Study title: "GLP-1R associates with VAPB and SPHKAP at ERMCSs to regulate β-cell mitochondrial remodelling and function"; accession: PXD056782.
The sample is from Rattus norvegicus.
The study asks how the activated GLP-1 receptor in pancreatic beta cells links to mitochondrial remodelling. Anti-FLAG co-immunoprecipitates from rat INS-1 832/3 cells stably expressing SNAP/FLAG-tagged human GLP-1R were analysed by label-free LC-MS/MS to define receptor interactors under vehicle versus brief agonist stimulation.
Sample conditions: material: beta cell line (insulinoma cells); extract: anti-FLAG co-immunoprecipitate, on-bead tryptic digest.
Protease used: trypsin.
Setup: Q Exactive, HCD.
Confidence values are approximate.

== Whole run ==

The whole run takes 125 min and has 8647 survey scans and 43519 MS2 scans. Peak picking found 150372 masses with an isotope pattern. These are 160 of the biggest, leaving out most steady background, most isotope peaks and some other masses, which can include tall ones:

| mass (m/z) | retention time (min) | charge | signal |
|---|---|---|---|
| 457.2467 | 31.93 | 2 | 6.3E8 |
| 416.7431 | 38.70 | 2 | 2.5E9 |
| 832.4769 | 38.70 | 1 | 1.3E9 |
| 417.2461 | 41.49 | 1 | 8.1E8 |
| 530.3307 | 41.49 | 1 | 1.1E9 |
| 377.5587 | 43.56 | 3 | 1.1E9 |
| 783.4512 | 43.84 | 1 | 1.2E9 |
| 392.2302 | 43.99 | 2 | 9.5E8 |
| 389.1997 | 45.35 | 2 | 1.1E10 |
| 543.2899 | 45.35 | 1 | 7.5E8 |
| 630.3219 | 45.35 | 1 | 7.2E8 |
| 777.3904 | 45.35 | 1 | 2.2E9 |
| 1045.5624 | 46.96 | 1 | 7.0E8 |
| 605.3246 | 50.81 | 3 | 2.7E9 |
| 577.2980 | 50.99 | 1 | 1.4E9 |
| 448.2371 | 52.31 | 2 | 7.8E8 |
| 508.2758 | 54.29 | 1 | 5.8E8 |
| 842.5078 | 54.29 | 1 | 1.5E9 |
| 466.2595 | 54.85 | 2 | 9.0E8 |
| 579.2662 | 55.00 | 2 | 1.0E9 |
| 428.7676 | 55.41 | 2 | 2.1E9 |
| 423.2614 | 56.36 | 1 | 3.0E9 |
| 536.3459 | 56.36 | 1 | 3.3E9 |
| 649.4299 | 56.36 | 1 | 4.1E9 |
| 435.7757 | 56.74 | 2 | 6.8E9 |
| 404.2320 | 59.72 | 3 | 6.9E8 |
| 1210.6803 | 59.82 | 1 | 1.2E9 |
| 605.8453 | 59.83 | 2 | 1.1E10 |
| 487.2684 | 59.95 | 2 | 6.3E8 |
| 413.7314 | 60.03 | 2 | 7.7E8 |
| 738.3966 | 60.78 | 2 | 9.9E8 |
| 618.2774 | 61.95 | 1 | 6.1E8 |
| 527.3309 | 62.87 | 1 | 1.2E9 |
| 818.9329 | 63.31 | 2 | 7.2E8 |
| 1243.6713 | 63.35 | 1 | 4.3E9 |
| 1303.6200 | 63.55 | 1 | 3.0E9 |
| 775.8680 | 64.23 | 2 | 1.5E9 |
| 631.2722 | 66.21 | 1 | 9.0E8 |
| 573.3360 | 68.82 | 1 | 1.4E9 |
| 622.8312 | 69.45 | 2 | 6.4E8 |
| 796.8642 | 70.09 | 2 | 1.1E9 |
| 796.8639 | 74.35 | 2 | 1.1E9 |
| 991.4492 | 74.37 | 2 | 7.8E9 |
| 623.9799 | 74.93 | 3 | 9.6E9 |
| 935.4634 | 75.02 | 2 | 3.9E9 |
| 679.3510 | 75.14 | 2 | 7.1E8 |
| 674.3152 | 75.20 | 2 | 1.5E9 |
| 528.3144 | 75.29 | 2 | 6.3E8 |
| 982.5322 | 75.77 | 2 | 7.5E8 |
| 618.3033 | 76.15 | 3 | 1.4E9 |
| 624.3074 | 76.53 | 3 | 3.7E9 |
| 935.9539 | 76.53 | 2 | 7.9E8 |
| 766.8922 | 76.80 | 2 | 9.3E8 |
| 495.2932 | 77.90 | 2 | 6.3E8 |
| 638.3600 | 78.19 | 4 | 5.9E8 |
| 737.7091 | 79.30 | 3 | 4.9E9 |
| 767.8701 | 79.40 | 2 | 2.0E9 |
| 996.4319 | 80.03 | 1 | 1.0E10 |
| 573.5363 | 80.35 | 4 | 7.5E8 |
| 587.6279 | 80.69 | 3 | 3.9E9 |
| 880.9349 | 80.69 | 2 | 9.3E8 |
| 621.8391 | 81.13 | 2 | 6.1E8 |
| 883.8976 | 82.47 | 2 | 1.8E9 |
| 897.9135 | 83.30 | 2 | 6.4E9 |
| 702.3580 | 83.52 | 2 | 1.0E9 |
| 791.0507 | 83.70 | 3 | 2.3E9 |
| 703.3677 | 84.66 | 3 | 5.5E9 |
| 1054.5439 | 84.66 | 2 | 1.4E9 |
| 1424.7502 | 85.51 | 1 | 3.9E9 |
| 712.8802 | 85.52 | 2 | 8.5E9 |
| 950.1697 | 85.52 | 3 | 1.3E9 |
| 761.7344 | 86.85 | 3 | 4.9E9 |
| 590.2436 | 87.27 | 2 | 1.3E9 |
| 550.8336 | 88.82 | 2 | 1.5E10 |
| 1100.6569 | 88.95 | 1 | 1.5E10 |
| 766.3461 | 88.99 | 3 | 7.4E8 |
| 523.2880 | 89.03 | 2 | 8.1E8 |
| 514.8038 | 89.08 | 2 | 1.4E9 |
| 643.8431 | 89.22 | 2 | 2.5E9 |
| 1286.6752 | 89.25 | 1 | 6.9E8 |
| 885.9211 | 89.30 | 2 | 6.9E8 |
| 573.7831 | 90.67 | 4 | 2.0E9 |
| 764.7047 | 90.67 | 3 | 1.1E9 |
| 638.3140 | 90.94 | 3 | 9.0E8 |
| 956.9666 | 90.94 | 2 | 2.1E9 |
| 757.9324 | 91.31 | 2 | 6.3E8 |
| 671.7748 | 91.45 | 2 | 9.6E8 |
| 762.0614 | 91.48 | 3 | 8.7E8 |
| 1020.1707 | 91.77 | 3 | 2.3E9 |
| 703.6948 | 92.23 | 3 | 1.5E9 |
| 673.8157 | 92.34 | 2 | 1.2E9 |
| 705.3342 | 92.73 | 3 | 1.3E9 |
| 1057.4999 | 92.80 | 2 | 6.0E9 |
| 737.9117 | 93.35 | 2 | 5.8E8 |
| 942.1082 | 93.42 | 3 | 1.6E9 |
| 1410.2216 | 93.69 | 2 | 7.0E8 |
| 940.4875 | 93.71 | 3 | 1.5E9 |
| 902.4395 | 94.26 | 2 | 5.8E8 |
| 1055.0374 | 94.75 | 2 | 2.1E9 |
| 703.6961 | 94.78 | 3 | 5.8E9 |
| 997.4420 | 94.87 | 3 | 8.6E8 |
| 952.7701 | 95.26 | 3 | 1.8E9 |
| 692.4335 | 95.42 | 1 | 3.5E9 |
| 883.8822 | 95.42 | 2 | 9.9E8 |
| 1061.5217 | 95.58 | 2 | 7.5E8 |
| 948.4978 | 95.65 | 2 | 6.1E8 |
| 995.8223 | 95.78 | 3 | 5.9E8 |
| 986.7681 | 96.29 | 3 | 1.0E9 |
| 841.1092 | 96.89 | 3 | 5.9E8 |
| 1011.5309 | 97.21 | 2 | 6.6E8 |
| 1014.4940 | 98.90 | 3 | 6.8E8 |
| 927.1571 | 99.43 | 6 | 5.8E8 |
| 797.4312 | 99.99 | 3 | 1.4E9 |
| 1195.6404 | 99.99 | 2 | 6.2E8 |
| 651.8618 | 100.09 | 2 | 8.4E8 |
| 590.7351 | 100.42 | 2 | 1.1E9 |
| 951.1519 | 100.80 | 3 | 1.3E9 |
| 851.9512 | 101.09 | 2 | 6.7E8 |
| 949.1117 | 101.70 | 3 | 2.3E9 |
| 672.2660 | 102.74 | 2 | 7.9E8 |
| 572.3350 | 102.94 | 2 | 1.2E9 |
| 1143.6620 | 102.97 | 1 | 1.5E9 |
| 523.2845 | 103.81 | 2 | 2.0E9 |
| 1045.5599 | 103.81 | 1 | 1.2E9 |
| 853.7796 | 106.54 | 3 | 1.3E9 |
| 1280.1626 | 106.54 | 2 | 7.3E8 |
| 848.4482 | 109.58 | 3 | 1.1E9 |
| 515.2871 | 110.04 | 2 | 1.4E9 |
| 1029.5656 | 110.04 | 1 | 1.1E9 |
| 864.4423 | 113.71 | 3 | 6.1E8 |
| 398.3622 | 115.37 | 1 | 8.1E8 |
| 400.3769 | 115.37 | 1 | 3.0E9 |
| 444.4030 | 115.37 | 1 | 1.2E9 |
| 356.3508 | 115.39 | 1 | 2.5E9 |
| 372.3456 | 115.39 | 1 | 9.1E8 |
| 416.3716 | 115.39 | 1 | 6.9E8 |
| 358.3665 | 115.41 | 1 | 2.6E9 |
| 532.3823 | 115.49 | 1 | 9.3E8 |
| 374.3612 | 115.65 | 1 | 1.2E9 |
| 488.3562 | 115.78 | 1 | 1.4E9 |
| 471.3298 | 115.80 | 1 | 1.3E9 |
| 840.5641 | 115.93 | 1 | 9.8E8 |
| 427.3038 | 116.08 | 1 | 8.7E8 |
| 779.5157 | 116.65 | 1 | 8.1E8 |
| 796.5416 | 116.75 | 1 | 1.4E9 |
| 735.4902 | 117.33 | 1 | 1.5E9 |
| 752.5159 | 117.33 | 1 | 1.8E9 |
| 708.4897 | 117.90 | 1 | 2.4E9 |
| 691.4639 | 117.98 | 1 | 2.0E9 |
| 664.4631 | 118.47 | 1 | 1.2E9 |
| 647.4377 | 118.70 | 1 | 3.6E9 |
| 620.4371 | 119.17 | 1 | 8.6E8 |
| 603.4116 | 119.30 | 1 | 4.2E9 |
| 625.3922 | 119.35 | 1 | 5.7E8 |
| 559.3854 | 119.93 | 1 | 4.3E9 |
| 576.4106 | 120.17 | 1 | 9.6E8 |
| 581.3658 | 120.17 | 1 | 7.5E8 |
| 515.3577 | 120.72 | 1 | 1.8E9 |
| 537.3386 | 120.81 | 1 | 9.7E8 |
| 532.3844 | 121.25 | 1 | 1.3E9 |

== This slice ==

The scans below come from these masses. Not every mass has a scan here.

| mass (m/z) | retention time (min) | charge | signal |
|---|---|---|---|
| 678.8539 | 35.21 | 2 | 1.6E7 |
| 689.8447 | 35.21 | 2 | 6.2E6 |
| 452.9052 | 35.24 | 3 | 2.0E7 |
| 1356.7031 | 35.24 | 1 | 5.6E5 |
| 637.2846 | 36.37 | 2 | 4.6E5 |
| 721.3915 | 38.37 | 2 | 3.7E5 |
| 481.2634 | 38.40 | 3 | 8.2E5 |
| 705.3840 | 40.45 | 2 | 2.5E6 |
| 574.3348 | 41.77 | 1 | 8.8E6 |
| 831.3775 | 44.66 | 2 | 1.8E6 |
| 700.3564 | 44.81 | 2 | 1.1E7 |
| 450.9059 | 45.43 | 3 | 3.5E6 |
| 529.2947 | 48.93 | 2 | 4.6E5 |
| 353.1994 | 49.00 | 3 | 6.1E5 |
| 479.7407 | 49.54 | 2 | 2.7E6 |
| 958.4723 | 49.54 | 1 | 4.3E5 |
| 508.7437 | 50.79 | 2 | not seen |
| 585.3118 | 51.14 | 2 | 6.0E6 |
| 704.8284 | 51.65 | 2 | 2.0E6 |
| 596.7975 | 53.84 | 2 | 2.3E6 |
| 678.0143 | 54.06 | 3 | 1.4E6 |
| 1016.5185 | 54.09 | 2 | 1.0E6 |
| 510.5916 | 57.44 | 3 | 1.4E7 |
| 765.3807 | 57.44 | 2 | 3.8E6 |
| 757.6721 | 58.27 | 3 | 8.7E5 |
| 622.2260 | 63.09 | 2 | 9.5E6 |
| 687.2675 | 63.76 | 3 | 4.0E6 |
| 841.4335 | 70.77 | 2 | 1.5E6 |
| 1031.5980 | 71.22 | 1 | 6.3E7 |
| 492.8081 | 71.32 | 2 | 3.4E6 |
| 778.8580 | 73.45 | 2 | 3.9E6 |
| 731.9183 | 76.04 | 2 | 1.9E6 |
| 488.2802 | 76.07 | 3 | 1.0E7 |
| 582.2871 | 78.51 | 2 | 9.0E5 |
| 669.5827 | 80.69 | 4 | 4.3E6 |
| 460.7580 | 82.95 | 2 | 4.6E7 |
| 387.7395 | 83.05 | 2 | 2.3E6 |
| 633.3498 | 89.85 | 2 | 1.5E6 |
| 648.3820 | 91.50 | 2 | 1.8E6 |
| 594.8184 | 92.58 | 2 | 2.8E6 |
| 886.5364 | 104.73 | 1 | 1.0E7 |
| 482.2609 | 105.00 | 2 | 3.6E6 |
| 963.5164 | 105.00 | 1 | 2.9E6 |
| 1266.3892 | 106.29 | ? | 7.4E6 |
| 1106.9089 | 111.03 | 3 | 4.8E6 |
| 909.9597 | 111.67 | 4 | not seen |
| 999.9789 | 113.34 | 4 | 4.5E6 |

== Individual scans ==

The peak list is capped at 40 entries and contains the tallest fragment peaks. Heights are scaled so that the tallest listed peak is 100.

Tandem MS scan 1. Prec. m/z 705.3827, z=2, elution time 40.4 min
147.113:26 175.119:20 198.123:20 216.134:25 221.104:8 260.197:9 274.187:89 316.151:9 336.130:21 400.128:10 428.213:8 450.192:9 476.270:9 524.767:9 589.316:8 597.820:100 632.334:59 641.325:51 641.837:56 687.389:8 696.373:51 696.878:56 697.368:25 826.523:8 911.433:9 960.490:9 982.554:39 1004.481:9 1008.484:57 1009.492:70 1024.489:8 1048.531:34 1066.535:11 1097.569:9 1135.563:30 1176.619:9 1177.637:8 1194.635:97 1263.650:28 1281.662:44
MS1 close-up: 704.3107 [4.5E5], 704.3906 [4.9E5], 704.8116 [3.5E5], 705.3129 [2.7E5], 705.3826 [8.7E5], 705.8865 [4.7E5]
Best candidate: KSPDSDVAVTLKK, carrying a sodium ion in place of a proton (+21.982 Da) at an undetermined site
Match probability: 90%
Fragment annotation: [(147.113, "y1"), (198.123, "b2-H2O"), (216.134, "b2"), (428.213, "b4"), (589.316, "y11-NH3(2+)"), (597.820, "y11(2+)"), (632.334, "b12(2+)"), (696.373, "p-H2O(2+)"), (696.878, "p-NH3(2+)"), (982.554, "y9"), (1097.569, "y10"), (1135.563, "b11"), (1176.619, "y11-H2O"), (1194.635, "y11"), (1263.650, "b12"), (1281.662, "y12")]

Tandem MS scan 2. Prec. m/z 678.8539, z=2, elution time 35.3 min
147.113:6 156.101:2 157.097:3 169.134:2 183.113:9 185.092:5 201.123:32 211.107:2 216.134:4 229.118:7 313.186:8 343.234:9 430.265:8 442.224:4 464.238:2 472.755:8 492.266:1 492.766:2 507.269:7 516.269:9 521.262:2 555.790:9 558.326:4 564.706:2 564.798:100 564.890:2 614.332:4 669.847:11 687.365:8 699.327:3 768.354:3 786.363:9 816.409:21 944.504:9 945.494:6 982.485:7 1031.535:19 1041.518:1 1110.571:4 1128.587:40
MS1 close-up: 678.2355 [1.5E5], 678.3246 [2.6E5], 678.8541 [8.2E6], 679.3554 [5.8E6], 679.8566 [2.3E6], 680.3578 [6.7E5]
Best candidate: EVPSKEEQSPVK
Match probability: 99%
Fragment annotation: [(147.113, "y1"), (157.097, "int. PS-CO"), (185.092, "int. PS"), (201.123, "a2"), (211.107, "b2-H2O"), (216.134, "int. SK"), (229.118, "b2"), (313.186, "int. PSK"), (343.234, "y3"), (430.265, "y4"), (464.238, "y8-NH3(2+)"), (472.755, "y8(2+)"), (507.269, "y9-H2O(2+)"), (516.269, "y9(2+)"), (555.790, "y10-H2O(2+)"), (558.326, "y5"), (564.798, "y10(2+)"), (614.332, "y11(2+)"), (669.847, "p-H2O(2+)"), (687.365, "y6"), (699.327, "int. PSKEEQ"), (816.409, "y7"), (944.504, "y8"), (1031.535, "y9"), (1110.571, "y10-H2O"), (1128.587, "y10")]

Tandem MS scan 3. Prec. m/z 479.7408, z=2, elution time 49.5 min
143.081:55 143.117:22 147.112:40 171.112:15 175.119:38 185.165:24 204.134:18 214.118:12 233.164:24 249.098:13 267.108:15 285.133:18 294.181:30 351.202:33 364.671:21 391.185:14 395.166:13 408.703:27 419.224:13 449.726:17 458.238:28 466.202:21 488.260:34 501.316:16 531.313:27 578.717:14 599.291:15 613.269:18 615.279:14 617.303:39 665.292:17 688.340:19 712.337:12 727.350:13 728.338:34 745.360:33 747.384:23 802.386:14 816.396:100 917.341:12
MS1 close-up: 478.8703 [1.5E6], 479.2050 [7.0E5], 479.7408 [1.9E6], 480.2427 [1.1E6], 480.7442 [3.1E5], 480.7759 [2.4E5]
Best candidate: (+43.01)-VAQEHFGK
Match probability: 85%
Fragment annotation: [(143.081, "b1"), (147.112, "y1"), (204.134, "y2"), (214.118, "b2"), (249.098, "int. EH-H2O"), (267.108, "int. EH"), (285.133, "int. HF"), (351.202, "y3"), (364.671, "y6-NH3(2+)"), (395.166, "int. QEH"), (408.703, "y7(2+)"), (466.202, "int. AQEH"), (488.260, "y4"), (599.291, "y5-H2O"), (617.303, "y5"), (727.350, "y6-H2O"), (728.338, "y6-NH3"), (745.360, "y6"), (816.396, "y7")]

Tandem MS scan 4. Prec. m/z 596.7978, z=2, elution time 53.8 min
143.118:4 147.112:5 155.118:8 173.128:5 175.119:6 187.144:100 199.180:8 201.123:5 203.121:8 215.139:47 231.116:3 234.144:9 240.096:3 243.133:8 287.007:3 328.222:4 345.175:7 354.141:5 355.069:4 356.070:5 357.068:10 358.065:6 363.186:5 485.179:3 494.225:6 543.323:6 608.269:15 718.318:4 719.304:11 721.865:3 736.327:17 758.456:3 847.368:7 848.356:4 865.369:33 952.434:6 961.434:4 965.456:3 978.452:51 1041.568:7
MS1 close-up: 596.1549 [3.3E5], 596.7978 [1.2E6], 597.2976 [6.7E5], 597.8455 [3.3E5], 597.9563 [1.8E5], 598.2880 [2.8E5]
Best candidate: TLLEQNMESK
Match probability: 99%
Fragment annotation: [(147.112, "y1"), (187.144, "a2"), (215.139, "b2"), (234.144, "y2"), (243.133, "int. LE"), (328.222, "b3"), (345.175, "y3-H2O"), (363.186, "y3"), (494.225, "y4"), (608.269, "y5"), (718.318, "y6-H2O"), (719.304, "y6-NH3"), (736.327, "y6"), (865.369, "y7"), (961.434, "y8-NH3"), (978.452, "y8")]

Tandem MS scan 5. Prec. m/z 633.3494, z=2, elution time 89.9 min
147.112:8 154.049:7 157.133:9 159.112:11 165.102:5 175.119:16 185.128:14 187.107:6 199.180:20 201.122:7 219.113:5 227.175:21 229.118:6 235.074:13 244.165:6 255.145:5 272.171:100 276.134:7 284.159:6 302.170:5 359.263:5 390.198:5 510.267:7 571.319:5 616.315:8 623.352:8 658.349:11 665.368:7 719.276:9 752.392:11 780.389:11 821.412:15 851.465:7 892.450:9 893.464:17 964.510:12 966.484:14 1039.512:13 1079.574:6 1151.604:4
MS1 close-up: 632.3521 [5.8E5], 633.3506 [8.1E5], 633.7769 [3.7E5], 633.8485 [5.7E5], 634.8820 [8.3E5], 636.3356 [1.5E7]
Best candidate: LLFAYSAIDPR
Match probability: 99%
Fragment annotation: [(157.133, "int. AI-CO"), (175.119, "y1"), (185.128, "int. AI"), (199.180, "a2"), (201.122, "int. ID-CO"), (219.113, "int. FA"), (227.175, "b2"), (229.118, "int. ID"), (255.145, "y2-NH3"), (272.171, "y2"), (571.319, "y5"), (658.349, "y6"), (821.412, "y7"), (892.450, "y8"), (1039.512, "y9")]

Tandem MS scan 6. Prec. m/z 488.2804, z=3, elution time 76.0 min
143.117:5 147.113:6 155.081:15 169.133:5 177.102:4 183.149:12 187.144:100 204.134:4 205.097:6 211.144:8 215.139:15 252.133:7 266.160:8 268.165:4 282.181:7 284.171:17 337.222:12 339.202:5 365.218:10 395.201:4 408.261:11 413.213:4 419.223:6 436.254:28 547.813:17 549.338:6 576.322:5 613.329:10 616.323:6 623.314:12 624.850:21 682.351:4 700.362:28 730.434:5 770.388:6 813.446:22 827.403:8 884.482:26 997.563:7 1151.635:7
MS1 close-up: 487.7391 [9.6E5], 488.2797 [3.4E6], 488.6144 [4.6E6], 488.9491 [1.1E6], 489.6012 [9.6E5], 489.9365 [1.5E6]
Best candidate: TLPGPLALSSLEHK
Match probability: 99%
Fragment annotation: [(147.113, "y1"), (155.081, "int. PG"), (183.149, "int. LP-CO"), (187.144, "a2"), (211.144, "int. LP"), (215.139, "b2"), (252.133, "int. PGP"), (266.160, "y2-H2O"), (268.165, "int. LPG"), (282.181, "int. PLA"), (284.171, "y2"), (339.202, "int. GPLA"), (365.218, "int. LPGP"), (395.201, "y3-H2O"), (413.213, "y3"), (436.254, "int. PGPLA"), (547.813, "y10(2+)"), (549.338, "int. PGPLAL"), (576.322, "y11(2+)"), (613.329, "y5"), (624.850, "y12(2+)"), (682.351, "y6-H2O"), (700.362, "y6"), (813.446, "y7"), (884.482, "y8"), (997.563, "y9"), (1151.635, "y11")]

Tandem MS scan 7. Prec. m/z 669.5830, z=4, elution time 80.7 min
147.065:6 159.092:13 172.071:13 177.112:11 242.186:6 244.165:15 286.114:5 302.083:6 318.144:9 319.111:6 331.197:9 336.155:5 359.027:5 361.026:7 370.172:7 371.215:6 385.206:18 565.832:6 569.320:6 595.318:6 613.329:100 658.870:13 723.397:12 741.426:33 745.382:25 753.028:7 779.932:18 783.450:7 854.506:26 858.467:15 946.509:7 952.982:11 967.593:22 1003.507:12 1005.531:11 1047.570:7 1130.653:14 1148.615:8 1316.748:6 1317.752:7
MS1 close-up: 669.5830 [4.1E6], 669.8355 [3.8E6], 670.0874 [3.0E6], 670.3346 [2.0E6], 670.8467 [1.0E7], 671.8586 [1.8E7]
Best candidate: unidentified

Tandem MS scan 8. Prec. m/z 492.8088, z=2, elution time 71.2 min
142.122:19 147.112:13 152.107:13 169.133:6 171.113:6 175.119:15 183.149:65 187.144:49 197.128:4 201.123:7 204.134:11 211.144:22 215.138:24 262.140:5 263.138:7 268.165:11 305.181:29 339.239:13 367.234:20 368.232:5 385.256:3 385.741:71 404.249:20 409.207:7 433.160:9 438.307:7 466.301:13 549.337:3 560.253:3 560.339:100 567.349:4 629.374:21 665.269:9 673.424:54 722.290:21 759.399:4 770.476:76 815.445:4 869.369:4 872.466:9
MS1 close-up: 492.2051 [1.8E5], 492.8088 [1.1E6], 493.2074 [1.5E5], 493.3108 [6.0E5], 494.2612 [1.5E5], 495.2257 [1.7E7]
Best candidate: LTPLGVVTGK
Match probability: 99%
Fragment annotation: [(147.112, "y1"), (171.113, "int. LG"), (183.149, "int. PL-CO"), (187.144, "a2"), (197.128, "b2-H2O"), (201.123, "int. VT"), (204.134, "y2"), (211.144, "int. PL"), (215.138, "b2"), (268.165, "int. PLG"), (305.181, "y3"), (367.234, "int. PLGV"), (385.741, "y8(2+)"), (404.249, "y4"), (466.301, "int. PLGVV"), (560.339, "y6"), (567.349, "int. PLGVVT"), (673.424, "y7"), (770.476, "y8")]

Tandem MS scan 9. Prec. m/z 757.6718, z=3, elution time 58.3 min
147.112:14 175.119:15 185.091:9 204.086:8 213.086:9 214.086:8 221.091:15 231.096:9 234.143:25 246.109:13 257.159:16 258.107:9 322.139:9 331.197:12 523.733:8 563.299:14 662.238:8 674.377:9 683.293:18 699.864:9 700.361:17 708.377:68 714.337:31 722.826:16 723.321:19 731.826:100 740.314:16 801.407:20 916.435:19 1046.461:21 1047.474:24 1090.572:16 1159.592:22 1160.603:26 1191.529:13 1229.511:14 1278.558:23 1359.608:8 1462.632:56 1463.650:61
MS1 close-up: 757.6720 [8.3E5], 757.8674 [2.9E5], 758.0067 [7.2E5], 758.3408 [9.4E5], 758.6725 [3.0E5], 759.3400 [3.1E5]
Best candidate: YGTETSGIPSSGSMDTHSLESK
Match probability: 99%
Fragment annotation: [(147.112, "y1"), (185.091, "int. PS"), (213.086, "int. TE-H2O"), (221.091, "b2"), (231.096, "int. TE"), (234.143, "y2"), (246.109, "int. TSG"), (322.139, "b3"), (563.299, "y5"), (683.293, "y13(2+)"), (700.361, "y6"), (722.826, "y14-H2O(2+)"), (723.321, "y14-H2O(2+) M+1"), (731.826, "y14(2+)"), (801.407, "y7"), (916.435, "y8"), (1047.474, "y9"), (1191.529, "y11"), (1278.558, "y12"), (1462.632, "y14")]

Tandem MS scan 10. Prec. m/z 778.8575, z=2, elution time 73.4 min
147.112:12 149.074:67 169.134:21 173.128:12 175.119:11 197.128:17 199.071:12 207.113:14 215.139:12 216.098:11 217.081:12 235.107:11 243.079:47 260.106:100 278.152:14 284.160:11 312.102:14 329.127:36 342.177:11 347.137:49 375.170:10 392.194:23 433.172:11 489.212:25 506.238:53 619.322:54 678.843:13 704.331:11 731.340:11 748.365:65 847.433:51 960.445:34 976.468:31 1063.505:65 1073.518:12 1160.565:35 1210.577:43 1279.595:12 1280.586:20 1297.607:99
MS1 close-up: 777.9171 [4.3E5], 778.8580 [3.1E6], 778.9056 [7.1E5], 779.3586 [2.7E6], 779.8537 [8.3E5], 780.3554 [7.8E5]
Best candidate: MQSFSEVELNNMK
Match probability: 99%
Fragment annotation: [(147.112, "y1"), (199.071, "int. SE-H2O"), (207.113, "int. SF-CO"), (216.098, "int. QS"), (217.081, "int. SE"), (235.107, "int. SF"), (243.079, "b2-NH3"), (260.106, "b2"), (278.152, "y2"), (329.127, "b3-H2O"), (342.177, "int. LNN"), (347.137, "b3"), (375.170, "y3-NH3"), (392.194, "y3"), (489.212, "y4-NH3"), (506.238, "y4"), (619.322, "y5"), (704.331, "y12-H2O(2+)"), (731.340, "y6-NH3"), (748.365, "y6"), (847.433, "y7"), (976.468, "y8"), (1063.505, "y9"), (1210.577, "y10"), (1279.595, "y11-H2O"), (1280.586, "y11-NH3"), (1297.607, "y11")]

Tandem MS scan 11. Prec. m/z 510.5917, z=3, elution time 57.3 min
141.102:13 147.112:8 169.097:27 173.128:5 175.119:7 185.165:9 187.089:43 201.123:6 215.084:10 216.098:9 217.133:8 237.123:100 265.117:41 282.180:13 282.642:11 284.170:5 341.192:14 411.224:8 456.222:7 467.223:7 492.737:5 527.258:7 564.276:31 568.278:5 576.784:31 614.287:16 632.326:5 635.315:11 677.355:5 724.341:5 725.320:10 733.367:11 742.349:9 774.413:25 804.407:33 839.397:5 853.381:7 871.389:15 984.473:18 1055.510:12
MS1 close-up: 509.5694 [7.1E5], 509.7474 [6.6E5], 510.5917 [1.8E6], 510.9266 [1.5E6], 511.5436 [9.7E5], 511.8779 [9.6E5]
Best candidate: TYIPALEQSADGHK
Match probability: 99%
Fragment annotation: [(141.102, "int. PA-CO"), (147.112, "y1"), (169.097, "int. PA"), (216.098, "int. QS"), (237.123, "a2"), (265.117, "b2"), (282.180, "int. IPA"), (284.170, "y2"), (341.192, "y3"), (411.224, "int. PALE"), (456.222, "y4"), (492.737, "y9(2+)"), (527.258, "y5"), (576.784, "y11(2+)"), (614.287, "y6"), (724.341, "y7-H2O"), (725.320, "y7-NH3"), (742.349, "y7"), (853.381, "y8-H2O"), (871.389, "y8"), (984.473, "y9"), (1055.510, "y10")]

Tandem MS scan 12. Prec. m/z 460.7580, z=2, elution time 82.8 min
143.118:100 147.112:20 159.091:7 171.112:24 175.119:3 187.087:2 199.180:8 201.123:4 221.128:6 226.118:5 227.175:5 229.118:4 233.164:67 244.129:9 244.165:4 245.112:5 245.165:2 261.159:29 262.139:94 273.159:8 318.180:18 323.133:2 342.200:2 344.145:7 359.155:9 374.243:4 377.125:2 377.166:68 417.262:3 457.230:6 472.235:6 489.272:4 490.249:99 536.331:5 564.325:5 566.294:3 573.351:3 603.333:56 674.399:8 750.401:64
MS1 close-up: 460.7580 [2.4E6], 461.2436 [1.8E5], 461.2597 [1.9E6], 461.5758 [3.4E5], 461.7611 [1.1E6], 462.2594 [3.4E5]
Best candidate: GLFIIDDK
Match probability: 70%
Alternatives: GLFLIDDK (prob. 30%)
The sequence fits with Ile and with Leu.
Fragment annotation, taking the likeliest candidate: [(143.118, "a2"), (147.112, "y1"), (171.112, "b2"), (199.180, "int. II-CO"), (201.123, "int. ID-CO"), (227.175, "int. II"), (229.118, "int. ID"), (233.164, "int. LF-CO"), (244.129, "y2-H2O"), (245.112, "y2-NH3"), (261.159, "int. LF"), (262.139, "y2"), (318.180, "b3"), (342.200, "int. IID"), (344.145, "int. IDD"), (359.155, "y3-H2O"), (374.243, "int. LFI"), (377.166, "y3"), (457.230, "int. IIDD"), (472.235, "y4-H2O"), (489.272, "int. FIID"), (490.249, "y4"), (603.333, "y5"), (750.401, "y6")]

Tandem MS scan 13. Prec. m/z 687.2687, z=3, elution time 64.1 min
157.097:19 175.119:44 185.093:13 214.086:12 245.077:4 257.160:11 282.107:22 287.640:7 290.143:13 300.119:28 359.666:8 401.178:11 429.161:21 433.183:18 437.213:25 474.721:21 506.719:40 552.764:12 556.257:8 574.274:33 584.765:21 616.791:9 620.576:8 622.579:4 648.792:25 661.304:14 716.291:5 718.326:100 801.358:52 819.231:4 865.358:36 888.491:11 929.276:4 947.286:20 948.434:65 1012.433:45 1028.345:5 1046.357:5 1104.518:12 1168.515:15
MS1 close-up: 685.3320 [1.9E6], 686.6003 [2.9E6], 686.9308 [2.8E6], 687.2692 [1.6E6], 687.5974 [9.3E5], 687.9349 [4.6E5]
Best candidate: ECPSDECGAGVFM(+15.99)GSHFDR
Match probability: 99%
Fragment annotation: [(157.097, "int. GV"), (175.119, "y1"), (185.093, "int. PS"), (245.077, "int. DE"), (282.107, "int. PSD-H2O"), (287.640, "y4(2+)"), (290.143, "y2"), (300.119, "int. PSD"), (359.666, "y6(2+)"), (429.161, "int. PSDE"), (433.183, "y7(2+)"), (437.213, "y3"), (474.721, "y8-CH4SO(2+)"), (506.719, "y8(2+)"), (552.764, "y10-CH4SO(2+)"), (556.257, "y9(2+)"), (574.274, "y4"), (584.765, "y10(2+)"), (616.791, "y12-CH4SO(2+)"), (648.792, "y12(2+)"), (661.304, "y5"), (718.326, "y6"), (801.358, "y7-CH4SO"), (865.358, "y7"), (948.434, "y8-CH4SO"), (1012.433, "y8"), (1104.518, "y10-CH4SO"), (1168.515, "y10")]

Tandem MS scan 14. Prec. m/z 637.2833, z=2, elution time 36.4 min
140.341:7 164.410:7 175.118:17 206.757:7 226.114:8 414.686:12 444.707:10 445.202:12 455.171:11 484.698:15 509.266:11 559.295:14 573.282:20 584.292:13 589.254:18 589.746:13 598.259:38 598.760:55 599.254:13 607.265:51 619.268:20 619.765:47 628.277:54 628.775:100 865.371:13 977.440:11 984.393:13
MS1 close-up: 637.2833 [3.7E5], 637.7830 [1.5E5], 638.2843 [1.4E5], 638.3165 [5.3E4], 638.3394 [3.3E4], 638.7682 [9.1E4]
Best candidate: unassigned

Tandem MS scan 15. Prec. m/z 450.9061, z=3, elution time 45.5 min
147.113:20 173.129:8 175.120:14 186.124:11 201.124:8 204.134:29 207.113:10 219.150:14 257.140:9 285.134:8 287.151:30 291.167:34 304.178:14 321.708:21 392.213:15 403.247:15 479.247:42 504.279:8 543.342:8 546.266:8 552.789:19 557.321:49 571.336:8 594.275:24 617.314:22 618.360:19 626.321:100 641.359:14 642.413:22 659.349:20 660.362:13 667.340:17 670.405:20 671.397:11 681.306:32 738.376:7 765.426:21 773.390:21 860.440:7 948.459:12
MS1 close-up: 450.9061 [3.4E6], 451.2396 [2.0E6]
Best candidate: VFRPGLSDSTSGK
Match probability: 99%
Fragment annotation: [(147.113, "y1"), (173.129, "int. LS-CO"), (186.124, "y2-H2O"), (201.124, "int. LS"), (204.134, "y2"), (219.150, "a2"), (291.167, "y3"), (304.178, "int. FR"), (392.213, "y4"), (403.247, "b3"), (479.247, "y5"), (552.789, "y11(2+)"), (557.321, "b5"), (594.275, "y6"), (617.314, "y12-H2O(2+)"), (626.321, "y12(2+)"), (642.413, "a6"), (670.405, "b6"), (681.306, "y7"), (948.459, "y10")]

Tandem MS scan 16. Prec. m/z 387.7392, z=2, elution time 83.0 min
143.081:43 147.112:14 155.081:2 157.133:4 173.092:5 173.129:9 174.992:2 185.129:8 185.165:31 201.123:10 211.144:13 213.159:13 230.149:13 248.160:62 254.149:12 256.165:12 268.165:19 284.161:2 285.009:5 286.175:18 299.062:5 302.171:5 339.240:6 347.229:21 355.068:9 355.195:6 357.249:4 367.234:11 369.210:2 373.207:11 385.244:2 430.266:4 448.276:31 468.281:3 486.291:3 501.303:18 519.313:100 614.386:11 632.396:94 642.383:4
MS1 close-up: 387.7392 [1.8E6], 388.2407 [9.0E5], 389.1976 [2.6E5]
Best candidate: (+43.01)-VLATVTK
Match probability: 85%
Fragment annotation: [(143.081, "b1"), (147.112, "y1"), (155.081, "int. AT-H2O"), (157.133, "int. LA-CO"), (173.092, "int. AT"), (173.129, "int. TV-CO"), (185.129, "int. LA"), (201.123, "int. TV"), (230.149, "y2-H2O"), (248.160, "y2"), (256.165, "b2"), (268.165, "int. LAT-H2O"), (284.161, "int. TVT-H2O"), (286.175, "int. LAT"), (302.171, "int. TVT"), (347.229, "y3"), (373.207, "int. ATVT"), (385.244, "int. LATV"), (430.266, "y4-H2O"), (448.276, "y4"), (501.303, "y5-H2O"), (519.313, "y5"), (614.386, "y6-H2O"), (632.396, "y6")]

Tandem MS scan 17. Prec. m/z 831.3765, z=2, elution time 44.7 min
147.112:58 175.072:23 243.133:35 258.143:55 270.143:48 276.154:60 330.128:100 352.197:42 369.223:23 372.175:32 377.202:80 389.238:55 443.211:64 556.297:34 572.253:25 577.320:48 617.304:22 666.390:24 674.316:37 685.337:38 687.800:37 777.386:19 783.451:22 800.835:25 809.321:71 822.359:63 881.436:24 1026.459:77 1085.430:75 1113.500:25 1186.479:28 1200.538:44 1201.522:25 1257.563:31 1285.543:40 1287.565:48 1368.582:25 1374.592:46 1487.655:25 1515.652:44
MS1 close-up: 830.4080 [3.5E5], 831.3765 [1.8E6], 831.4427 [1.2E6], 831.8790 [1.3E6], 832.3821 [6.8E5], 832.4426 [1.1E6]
Best candidate: SSLSSSSPSAGDTVTEK with a sodium ion in place of a proton (+21.982 Da) (unlocalised)
Match probability: 90%
Fragment annotation: [(147.112, "y1"), (175.072, "b2"), (258.143, "y2-H2O"), (270.143, "b3-H2O"), (276.154, "y2"), (377.202, "y3"), (577.320, "y5"), (687.800, "y14(2+)"), (822.359, "p-H2O(2+)"), (1026.459, "y10"), (1085.430, "b12"), (1113.500, "y11"), (1186.479, "b13"), (1200.538, "y12"), (1285.543, "b14"), (1287.565, "y13"), (1368.582, "b15-H2O"), (1374.592, "y14"), (1515.652, "b16")]

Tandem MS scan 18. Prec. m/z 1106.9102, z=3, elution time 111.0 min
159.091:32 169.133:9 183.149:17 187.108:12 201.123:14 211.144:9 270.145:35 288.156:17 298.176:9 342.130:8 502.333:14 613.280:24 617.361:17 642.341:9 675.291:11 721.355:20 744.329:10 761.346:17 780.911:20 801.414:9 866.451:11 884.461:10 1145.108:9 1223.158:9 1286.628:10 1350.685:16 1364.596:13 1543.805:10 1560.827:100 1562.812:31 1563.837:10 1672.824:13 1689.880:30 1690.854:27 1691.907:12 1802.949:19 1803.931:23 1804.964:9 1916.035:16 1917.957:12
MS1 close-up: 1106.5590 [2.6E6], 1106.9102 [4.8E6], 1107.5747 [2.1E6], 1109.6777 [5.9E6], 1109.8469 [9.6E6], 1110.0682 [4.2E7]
Best candidate: SSLLDNMIGVGDTVLLEPLNEETFIDNLKK isolated at M+1
Match probability: 90%
Fragment annotation: [(183.149, "int. PL-CO"), (201.123, "int. SL"), (211.144, "int. PL"), (270.145, "b3-H2O"), (288.156, "b3"), (502.333, "y4"), (613.280, "b6-NH3"), (617.361, "y5"), (744.329, "b7-NH3"), (761.346, "b7"), (780.911, "y13(2+)"), (1350.685, "y11"), (1543.805, "y13-NH3"), (1560.827, "y13"), (1563.837, "y28-NH3(2+)"), (1672.824, "y14-NH3"), (1689.880, "y14"), (1802.949, "y15"), (1916.035, "y16")]

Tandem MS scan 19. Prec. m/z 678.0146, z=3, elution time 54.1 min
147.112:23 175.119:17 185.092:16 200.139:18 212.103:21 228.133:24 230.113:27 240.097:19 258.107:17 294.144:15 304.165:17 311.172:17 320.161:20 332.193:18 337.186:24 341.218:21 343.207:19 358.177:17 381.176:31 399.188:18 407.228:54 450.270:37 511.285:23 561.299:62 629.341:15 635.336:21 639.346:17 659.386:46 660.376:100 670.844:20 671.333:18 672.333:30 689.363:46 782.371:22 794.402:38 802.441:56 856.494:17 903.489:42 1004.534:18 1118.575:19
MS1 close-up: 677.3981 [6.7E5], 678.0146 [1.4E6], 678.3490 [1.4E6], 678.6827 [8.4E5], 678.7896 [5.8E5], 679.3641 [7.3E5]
Best candidate: QTVSLQEQNTTLQTQNAK
Match probability: 99%
Fragment annotation: [(147.112, "y1"), (200.139, "y2-H2O"), (212.103, "b2-H2O"), (230.113, "b2"), (311.172, "b3-H2O"), (332.193, "y3"), (399.188, "b4-NH3"), (511.285, "b5-H2O"), (561.299, "y5"), (639.346, "b6-H2O"), (672.333, "p-NH3(3+)"), (689.363, "y6"), (802.441, "y7"), (903.489, "y8"), (1004.534, "y9"), (1118.575, "y10")]

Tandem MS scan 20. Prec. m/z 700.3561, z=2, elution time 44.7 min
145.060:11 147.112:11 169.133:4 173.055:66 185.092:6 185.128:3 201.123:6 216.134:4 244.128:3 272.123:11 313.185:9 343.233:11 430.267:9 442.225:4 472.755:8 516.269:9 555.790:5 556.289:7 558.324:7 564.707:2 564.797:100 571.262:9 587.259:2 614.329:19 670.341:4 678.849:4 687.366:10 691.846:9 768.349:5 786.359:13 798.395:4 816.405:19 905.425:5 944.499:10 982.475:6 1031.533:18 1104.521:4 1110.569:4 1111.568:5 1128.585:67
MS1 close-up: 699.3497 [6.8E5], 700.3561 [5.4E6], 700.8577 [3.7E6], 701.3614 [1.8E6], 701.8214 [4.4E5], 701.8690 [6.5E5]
Against scan 2, this peptide measures about 43.00 Da heavier. Recurring here: that scan's y7, y8, y8(2+), y9, y9(2+), y10, y10(2+) and y11(2+). Shifted by that mass: that scan's b2 to 272.123.
Best candidate: (+43.01)-EVPSKEEQSPVK
Match probability: 90%
Fragment annotation: [(145.060, "a1"), (147.112, "y1"), (173.055, "b1"), (185.092, "int. PS"), (216.134, "int. SK"), (244.128, "a2"), (272.123, "b2"), (313.185, "int. PSK"), (343.233, "y3"), (430.267, "y4"), (442.225, "int. PSKE"), (472.755, "y8(2+)"), (516.269, "y9(2+)"), (555.790, "y10-H2O(2+)"), (556.289, "y10-NH3(2+)"), (558.324, "y5"), (564.797, "y10(2+)"), (614.329, "y11(2+)"), (670.341, "y6-NH3"), (687.366, "y6"), (691.846, "p-NH3(2+)"), (798.395, "y7-H2O"), (816.405, "y7"), (944.499, "y8"), (1031.533, "y9"), (1110.569, "y10-H2O"), (1111.568, "y10-NH3"), (1128.585, "y10")]

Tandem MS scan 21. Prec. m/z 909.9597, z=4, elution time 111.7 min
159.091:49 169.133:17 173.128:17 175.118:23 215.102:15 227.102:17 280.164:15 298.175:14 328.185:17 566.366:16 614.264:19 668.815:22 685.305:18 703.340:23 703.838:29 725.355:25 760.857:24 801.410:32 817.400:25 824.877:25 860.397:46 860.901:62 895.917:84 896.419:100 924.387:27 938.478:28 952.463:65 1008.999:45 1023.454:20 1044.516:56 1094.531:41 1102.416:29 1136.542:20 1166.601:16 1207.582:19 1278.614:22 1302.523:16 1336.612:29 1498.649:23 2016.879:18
Best candidate: GWTAEGHQGGLLELVALLAAQDMVEAVREEEASR isolated at M+1
Match probability: 90%
Fragment annotation: [(159.091, "Imm-W"), (175.118, "y1"), (668.815, "b13(2+)"), (703.340, "y12(2+)"), (703.838, "y12(2+) M+1"), (725.355, "b14(2+)"), (760.857, "y13(2+)"), (801.410, "b16-H2O(2+)"), (824.877, "y14(2+)"), (860.397, "y15(2+)"), (860.901, "y15(2+) M+1"), (895.917, "y16(2+)"), (896.419, "y16(2+) M+1"), (924.387, "b9"), (952.463, "y17(2+)"), (1008.999, "y18(2+)"), (1044.516, "y19(2+)"), (1207.582, "b12"), (1336.612, "b13")]

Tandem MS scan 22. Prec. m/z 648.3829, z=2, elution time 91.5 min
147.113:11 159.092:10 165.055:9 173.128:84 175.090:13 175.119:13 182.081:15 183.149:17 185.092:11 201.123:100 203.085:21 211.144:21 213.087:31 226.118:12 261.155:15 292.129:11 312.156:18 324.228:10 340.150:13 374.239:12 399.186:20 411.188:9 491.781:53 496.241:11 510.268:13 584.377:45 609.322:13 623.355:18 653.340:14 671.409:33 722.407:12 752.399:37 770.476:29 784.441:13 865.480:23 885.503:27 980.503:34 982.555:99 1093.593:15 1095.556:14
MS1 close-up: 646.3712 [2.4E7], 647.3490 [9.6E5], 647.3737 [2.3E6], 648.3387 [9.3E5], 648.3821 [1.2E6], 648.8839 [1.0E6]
Best candidate: SLLPDVSPILNK
Match probability: 99%
Fragment annotation: [(147.113, "y1"), (173.128, "a2"), (183.149, "int. LP-CO"), (185.092, "int. SP"), (201.123, "b2"), (211.144, "int. LP"), (213.087, "int. PD"), (261.155, "y2"), (312.156, "int. PDV"), (324.228, "int. LLP"), (374.239, "y3"), (399.186, "int. PDVS"), (491.781, "y9(2+)"), (496.241, "int. PDVSP"), (584.377, "y5"), (609.322, "int. PDVSPI"), (671.409, "y6"), (770.476, "y7"), (885.503, "y8"), (982.555, "y9")]

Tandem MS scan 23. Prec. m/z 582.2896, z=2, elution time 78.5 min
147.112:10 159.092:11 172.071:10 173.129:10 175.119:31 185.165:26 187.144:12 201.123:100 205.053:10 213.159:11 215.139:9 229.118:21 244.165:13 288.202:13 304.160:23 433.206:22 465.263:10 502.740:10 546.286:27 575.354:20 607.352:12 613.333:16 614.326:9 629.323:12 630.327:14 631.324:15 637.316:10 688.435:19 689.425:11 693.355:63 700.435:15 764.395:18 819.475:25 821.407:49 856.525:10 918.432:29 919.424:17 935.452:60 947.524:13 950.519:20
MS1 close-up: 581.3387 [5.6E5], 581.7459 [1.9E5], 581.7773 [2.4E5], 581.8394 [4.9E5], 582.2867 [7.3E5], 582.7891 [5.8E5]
Best candidate: DLNGAFLEER
Match probability: 99%
Fragment annotation: [(172.071, "int. NG"), (175.119, "y1"), (201.123, "a2"), (229.118, "b2"), (304.160, "y2"), (433.206, "y3"), (546.286, "y4"), (693.355, "y5"), (764.395, "y6"), (821.407, "y7"), (918.432, "y8-NH3"), (935.452, "y8")]

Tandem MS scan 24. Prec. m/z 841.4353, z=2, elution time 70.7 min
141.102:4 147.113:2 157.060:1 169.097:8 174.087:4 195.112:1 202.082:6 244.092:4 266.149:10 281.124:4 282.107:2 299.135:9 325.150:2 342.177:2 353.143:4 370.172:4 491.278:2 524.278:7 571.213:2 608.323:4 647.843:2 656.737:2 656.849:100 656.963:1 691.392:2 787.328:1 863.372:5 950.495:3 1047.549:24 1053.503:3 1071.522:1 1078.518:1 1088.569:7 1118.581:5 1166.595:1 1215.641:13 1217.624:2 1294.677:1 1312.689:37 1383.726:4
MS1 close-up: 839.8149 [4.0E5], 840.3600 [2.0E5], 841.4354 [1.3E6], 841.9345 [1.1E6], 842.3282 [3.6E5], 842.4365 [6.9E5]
Best candidate: NSPAPPAPMQSISSGLK
Match probability: 99%
Fragment annotation: [(141.102, "int. PA-CO"), (147.113, "y1"), (169.097, "int. PA"), (174.087, "a2"), (195.112, "int. PP"), (202.082, "b2"), (266.149, "int. PAP"), (281.124, "b3-H2O"), (282.107, "b3-NH3"), (299.135, "b3"), (342.177, "a4"), (353.143, "b4-NH3"), (370.172, "b4"), (491.278, "y5"), (524.278, "y10(2+)"), (608.323, "y12(2+)"), (647.843, "y13-H2O(2+)"), (656.849, "y13(2+)"), (691.392, "y7"), (950.495, "y9"), (1047.549, "y10"), (1118.581, "y11"), (1215.641, "y12"), (1294.677, "y13-H2O"), (1312.689, "y13"), (1383.726, "y14")]

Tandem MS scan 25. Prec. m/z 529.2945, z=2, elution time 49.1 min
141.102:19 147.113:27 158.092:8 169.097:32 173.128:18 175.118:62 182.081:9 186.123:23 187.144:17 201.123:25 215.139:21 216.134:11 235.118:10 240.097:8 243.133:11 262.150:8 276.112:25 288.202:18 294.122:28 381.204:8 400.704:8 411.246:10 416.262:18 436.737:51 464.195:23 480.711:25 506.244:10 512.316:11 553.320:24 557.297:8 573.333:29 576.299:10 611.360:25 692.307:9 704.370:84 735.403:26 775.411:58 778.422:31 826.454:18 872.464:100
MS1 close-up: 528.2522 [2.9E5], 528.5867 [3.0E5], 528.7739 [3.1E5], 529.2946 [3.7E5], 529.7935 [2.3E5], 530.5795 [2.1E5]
Best candidate: GKPAMGDIIR
Match probability: 99%
Fragment annotation: [(158.092, "y1-NH3"), (169.097, "b2-NH3"), (175.118, "y1"), (186.123, "b2"), (243.133, "b5(2+)"), (288.202, "y2"), (436.737, "y8(2+)"), (573.333, "y5"), (704.370, "y6"), (775.411, "y7"), (872.464, "y8")]

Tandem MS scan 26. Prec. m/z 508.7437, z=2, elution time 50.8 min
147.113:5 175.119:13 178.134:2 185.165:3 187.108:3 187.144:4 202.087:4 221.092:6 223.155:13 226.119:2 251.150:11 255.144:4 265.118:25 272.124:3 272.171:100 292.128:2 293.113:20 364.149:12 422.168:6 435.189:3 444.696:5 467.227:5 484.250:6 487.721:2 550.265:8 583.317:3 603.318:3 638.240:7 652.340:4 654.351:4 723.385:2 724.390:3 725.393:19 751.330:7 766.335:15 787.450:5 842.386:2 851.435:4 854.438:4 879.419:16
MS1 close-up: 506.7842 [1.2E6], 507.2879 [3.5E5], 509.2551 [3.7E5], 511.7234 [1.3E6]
Best candidate: no peptide assigned

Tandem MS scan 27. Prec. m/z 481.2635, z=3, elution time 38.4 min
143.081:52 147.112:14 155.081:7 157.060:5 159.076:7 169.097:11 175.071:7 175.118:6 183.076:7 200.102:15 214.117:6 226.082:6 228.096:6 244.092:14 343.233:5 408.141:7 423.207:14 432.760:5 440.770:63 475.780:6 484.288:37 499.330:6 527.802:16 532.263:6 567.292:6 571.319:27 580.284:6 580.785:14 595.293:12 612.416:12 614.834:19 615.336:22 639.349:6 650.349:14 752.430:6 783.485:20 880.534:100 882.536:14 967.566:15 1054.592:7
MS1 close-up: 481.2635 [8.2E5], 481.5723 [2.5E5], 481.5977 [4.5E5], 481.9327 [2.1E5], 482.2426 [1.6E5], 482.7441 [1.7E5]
Best candidate: AAASSSSPGNIRPVK
Match probability: 99%
Fragment annotation: [(143.081, "b2"), (147.112, "y1"), (155.081, "int. PG"), (157.060, "int. SS-H2O"), (159.076, "int. AS"), (175.071, "int. SS"), (214.117, "b3"), (343.233, "y3"), (440.770, "y8(2+)"), (484.288, "y9(2+)"), (499.330, "y4"), (527.802, "y10(2+)"), (571.319, "y11(2+)"), (612.416, "y5"), (614.834, "y12(2+)"), (615.336, "y12(2+) M+1"), (650.349, "y13(2+)"), (783.485, "y7"), (880.534, "y8"), (967.566, "y9"), (1054.592, "y10")]

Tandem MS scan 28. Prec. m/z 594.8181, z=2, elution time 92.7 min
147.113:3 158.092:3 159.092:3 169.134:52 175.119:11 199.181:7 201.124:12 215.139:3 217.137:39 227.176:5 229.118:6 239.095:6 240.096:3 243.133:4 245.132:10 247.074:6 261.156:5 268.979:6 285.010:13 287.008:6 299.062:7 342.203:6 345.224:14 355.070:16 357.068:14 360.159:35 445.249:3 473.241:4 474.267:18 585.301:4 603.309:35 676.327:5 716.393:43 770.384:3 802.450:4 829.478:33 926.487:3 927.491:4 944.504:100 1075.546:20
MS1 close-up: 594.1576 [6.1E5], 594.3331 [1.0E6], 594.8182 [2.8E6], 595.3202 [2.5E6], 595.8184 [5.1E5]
Best candidate: LMDLLEEGLR
Match probability: 99%
Fragment annotation: [(158.092, "y1-NH3"), (175.119, "y1"), (199.181, "int. LL-CO"), (201.124, "int. DL-CO"), (215.139, "int. LE-CO"), (217.137, "a2"), (227.176, "int. LL"), (229.118, "int. DL"), (243.133, "int. LE"), (245.132, "b2"), (247.074, "int. MD"), (342.203, "int. DLL"), (345.224, "y3"), (360.159, "b3"), (445.249, "a4"), (473.241, "b4"), (474.267, "y4"), (585.301, "y5-H2O"), (603.309, "y5"), (716.393, "y6"), (829.478, "y7"), (926.487, "y8-H2O"), (944.504, "y8"), (1075.546, "y9")]

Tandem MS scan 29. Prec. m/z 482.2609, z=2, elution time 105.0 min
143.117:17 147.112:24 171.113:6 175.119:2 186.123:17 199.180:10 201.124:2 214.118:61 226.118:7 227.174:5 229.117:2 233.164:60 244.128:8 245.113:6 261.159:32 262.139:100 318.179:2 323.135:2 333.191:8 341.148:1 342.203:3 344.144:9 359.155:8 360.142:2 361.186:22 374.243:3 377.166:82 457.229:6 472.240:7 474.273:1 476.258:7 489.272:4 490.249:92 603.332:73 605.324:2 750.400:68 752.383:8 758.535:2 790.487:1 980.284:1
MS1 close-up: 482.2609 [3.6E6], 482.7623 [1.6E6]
Best candidate: (+43.01)-GLFIIDDK
Match probability: 85%
Fragment annotation: [(147.112, "y1"), (186.123, "a2"), (199.180, "int. II-CO"), (201.124, "int. ID-CO"), (214.118, "b2"), (227.174, "int. II"), (229.117, "int. ID"), (233.164, "int. LF-CO"), (244.128, "y2-H2O"), (245.113, "y2-NH3"), (261.159, "int. LF"), (262.139, "y2"), (333.191, "a3"), (342.203, "int. IID"), (344.144, "int. IDD"), (359.155, "y3-H2O"), (360.142, "y3-NH3"), (361.186, "b3"), (374.243, "int. LFI"), (377.166, "y3"), (457.229, "int. IIDD"), (472.240, "y4-H2O"), (474.273, "b4"), (489.272, "int. FIID"), (490.249, "y4"), (603.332, "y5"), (750.400, "y6")]

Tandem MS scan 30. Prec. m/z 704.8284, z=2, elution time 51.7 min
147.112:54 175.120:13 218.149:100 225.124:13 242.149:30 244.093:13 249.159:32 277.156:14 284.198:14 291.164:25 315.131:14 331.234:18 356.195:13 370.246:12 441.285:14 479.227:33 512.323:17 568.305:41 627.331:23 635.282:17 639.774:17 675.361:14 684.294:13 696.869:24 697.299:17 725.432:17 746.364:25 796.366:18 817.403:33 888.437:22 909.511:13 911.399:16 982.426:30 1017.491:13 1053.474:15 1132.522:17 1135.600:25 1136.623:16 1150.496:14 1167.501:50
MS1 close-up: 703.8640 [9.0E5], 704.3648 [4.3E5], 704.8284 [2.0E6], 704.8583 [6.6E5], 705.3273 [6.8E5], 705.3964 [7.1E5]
Best candidate: LQNAADVPANMDK, carrying a sodium ion in place of a proton (+21.982 Da) at an undetermined site
Match probability: 90%
Fragment annotation: [(147.112, "y1"), (225.124, "b2-NH3"), (242.149, "b2"), (356.195, "b3"), (635.282, "b6"), (639.774, "y12-NH3(2+)"), (911.399, "y8"), (982.426, "y9"), (1053.474, "y10"), (1150.496, "y11-NH3"), (1167.501, "y11")]

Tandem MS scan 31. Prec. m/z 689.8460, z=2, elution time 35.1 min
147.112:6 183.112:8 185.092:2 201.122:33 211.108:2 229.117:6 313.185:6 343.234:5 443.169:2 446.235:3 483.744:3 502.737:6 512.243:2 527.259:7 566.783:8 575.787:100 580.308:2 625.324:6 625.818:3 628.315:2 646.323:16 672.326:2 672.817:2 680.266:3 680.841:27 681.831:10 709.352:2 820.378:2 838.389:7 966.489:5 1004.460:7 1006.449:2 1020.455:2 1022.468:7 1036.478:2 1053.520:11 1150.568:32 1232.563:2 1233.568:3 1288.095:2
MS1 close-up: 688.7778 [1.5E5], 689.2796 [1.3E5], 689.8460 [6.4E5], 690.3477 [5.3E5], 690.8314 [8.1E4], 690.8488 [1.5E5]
Relative to scan 2, this peptide measures about 21.98 Da heavier. The peaks in common include that scan's b2, y1 and y3. Shifted by that mass, divided by the ion's charge: that scan's y6 to 709.352, y7 to 838.389, y8 to 966.489, y8(2+) to 483.744, y9 to 1053.520.
Best candidate: EVPSKEEQSPVK, carrying a sodium ion in place of a proton (+21.982 Da) at an undetermined site
Match probability: 90%
Fragment annotation: [(147.112, "y1"), (185.092, "int. PS"), (201.122, "a2"), (211.108, "b2-H2O"), (229.117, "b2"), (313.185, "int. PSK"), (343.234, "y3"), (483.744, "y8(2+)"), (527.259, "y9(2+)"), (566.783, "y10-H2O(2+)"), (575.787, "y10(2+)"), (625.324, "y11(2+)"), (680.841, "p-H2O(2+)"), (709.352, "y6"), (820.378, "y7-H2O"), (838.389, "y7"), (966.489, "y8"), (1036.478, "y9-NH3"), (1053.520, "y9"), (1150.568, "y10"), (1232.563, "b11"), (1233.568, "b11 M+1")]

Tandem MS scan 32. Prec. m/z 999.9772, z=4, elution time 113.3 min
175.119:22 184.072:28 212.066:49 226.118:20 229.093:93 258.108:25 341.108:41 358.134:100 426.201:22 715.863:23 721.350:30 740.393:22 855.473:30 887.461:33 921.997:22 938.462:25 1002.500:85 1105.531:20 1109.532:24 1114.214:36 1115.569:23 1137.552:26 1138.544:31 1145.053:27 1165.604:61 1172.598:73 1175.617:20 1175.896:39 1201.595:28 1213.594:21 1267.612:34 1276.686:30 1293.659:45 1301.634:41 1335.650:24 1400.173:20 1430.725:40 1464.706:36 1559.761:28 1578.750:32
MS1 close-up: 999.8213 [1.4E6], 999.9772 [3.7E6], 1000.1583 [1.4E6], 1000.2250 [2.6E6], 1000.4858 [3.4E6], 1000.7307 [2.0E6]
Best candidate: NNEIDAAIENIEHMLASENQTVEHQYFGLSYLFR isolated at M+1
Match probability: 80%
Alternatives: NNEIDAAIEN(+0.98)IEHMLASENQTVEHQYFGLSYLFR (prob. 10%)
Deamidation and a 13C precursor both add about 1 Da.
Fragment annotation, taking the likeliest candidate: [(175.119, "y1"), (212.066, "b2-NH3"), (229.093, "b2"), (258.108, "int. DAA"), (341.108, "b3-NH3"), (358.134, "b3"), (715.863, "y11(2+)"), (855.473, "y7"), (1109.532, "y18(2+)"), (1137.552, "y29(3+)"), (1145.053, "y19(2+)"), (1165.604, "y9"), (1175.896, "y30(3+)"), (1201.595, "y20(2+)"), (1213.594, "y31(3+)"), (1293.659, "y10"), (1335.650, "y22(2+)"), (1400.173, "y23(2+)"), (1430.725, "y11"), (1559.761, "y12")]

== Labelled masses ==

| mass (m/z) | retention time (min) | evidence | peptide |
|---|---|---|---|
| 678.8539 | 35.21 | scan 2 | EVPSKEEQSPVK |
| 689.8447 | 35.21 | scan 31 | EVPSKEEQSPVK and a sodium ion in place of a proton (+21.982 Da), position not fixed by the fragments |
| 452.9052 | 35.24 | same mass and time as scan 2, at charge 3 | EVPSKEEQSPVK |
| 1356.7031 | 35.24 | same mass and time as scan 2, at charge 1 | EVPSKEEQSPVK |
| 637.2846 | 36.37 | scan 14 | no label |
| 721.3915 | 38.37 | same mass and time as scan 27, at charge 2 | AAASSSSPGNIRPVK |
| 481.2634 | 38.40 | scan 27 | AAASSSSPGNIRPVK |
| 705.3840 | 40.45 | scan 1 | KSPDSDVAVTLKK and a sodium ion in place of a proton (+21.982 Da), position not fixed by the fragments |
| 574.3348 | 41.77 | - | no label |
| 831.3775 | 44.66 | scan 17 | SSLSSSSPSAGDTVTEK plus a sodium ion in place of a proton (+21.982 Da), site not determined |
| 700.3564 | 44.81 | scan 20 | (+43.01)-EVPSKEEQSPVK |
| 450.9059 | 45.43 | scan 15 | VFRPGLSDSTSGK |
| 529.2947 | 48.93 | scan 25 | GKPAMGDIIR |
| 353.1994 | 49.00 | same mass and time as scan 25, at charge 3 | GKPAMGDIIR |
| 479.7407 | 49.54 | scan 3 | (+43.01)-VAQEHFGK |
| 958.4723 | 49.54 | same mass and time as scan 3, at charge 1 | (+43.01)-VAQEHFGK |
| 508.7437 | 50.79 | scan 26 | no label |
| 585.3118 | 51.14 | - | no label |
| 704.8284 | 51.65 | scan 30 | LQNAADVPANMDK with a sodium ion in place of a proton (+21.982 Da) (unlocalised) |
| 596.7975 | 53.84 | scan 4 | TLLEQNMESK |
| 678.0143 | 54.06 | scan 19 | QTVSLQEQNTTLQTQNAK |
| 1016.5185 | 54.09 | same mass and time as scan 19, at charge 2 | QTVSLQEQNTTLQTQNAK |
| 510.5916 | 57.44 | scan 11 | TYIPALEQSADGHK |
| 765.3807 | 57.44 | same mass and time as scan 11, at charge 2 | TYIPALEQSADGHK |
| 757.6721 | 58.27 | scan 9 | YGTETSGIPSSGSMDTHSLESK |
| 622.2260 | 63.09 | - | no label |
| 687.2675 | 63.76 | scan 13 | ECPSDECGAGVFM(+15.99)GSHFDR |
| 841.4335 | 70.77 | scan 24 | NSPAPPAPMQSISSGLK |
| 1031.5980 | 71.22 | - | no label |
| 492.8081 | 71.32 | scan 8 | LTPLGVVTGK |
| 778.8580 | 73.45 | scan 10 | MQSFSEVELNNMK |
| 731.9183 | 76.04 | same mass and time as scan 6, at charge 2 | TLPGPLALSSLEHK |
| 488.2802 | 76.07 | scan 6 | TLPGPLALSSLEHK |
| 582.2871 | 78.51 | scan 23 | DLNGAFLEER |
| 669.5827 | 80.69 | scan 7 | no label |
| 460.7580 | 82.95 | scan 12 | GLFIIDDK (I or L uncertain) |
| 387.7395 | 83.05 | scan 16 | (+43.01)-VLATVTK |
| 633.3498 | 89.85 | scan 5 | LLFAYSAIDPR |
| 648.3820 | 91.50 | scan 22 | SLLPDVSPILNK |
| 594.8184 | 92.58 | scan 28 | LMDLLEEGLR |
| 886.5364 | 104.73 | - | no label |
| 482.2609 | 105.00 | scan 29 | (+43.01)-GLFIIDDK |
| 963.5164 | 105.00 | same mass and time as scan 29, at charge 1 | (+43.01)-GLFIIDDK |
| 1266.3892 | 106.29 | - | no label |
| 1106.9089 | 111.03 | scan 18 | SSLLDNMIGVGDTVLLEPLNEETFIDNLKK isolated at M+1 |
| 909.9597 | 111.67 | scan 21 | GWTAEGHQGGLLELVALLAAQDMVEAVREEEASR isolated at M+1 |
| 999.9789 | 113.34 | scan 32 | NNEIDAAIENIEHMLASENQTVEHQYFGLSYLFR isolated at M+1 (uncertain) |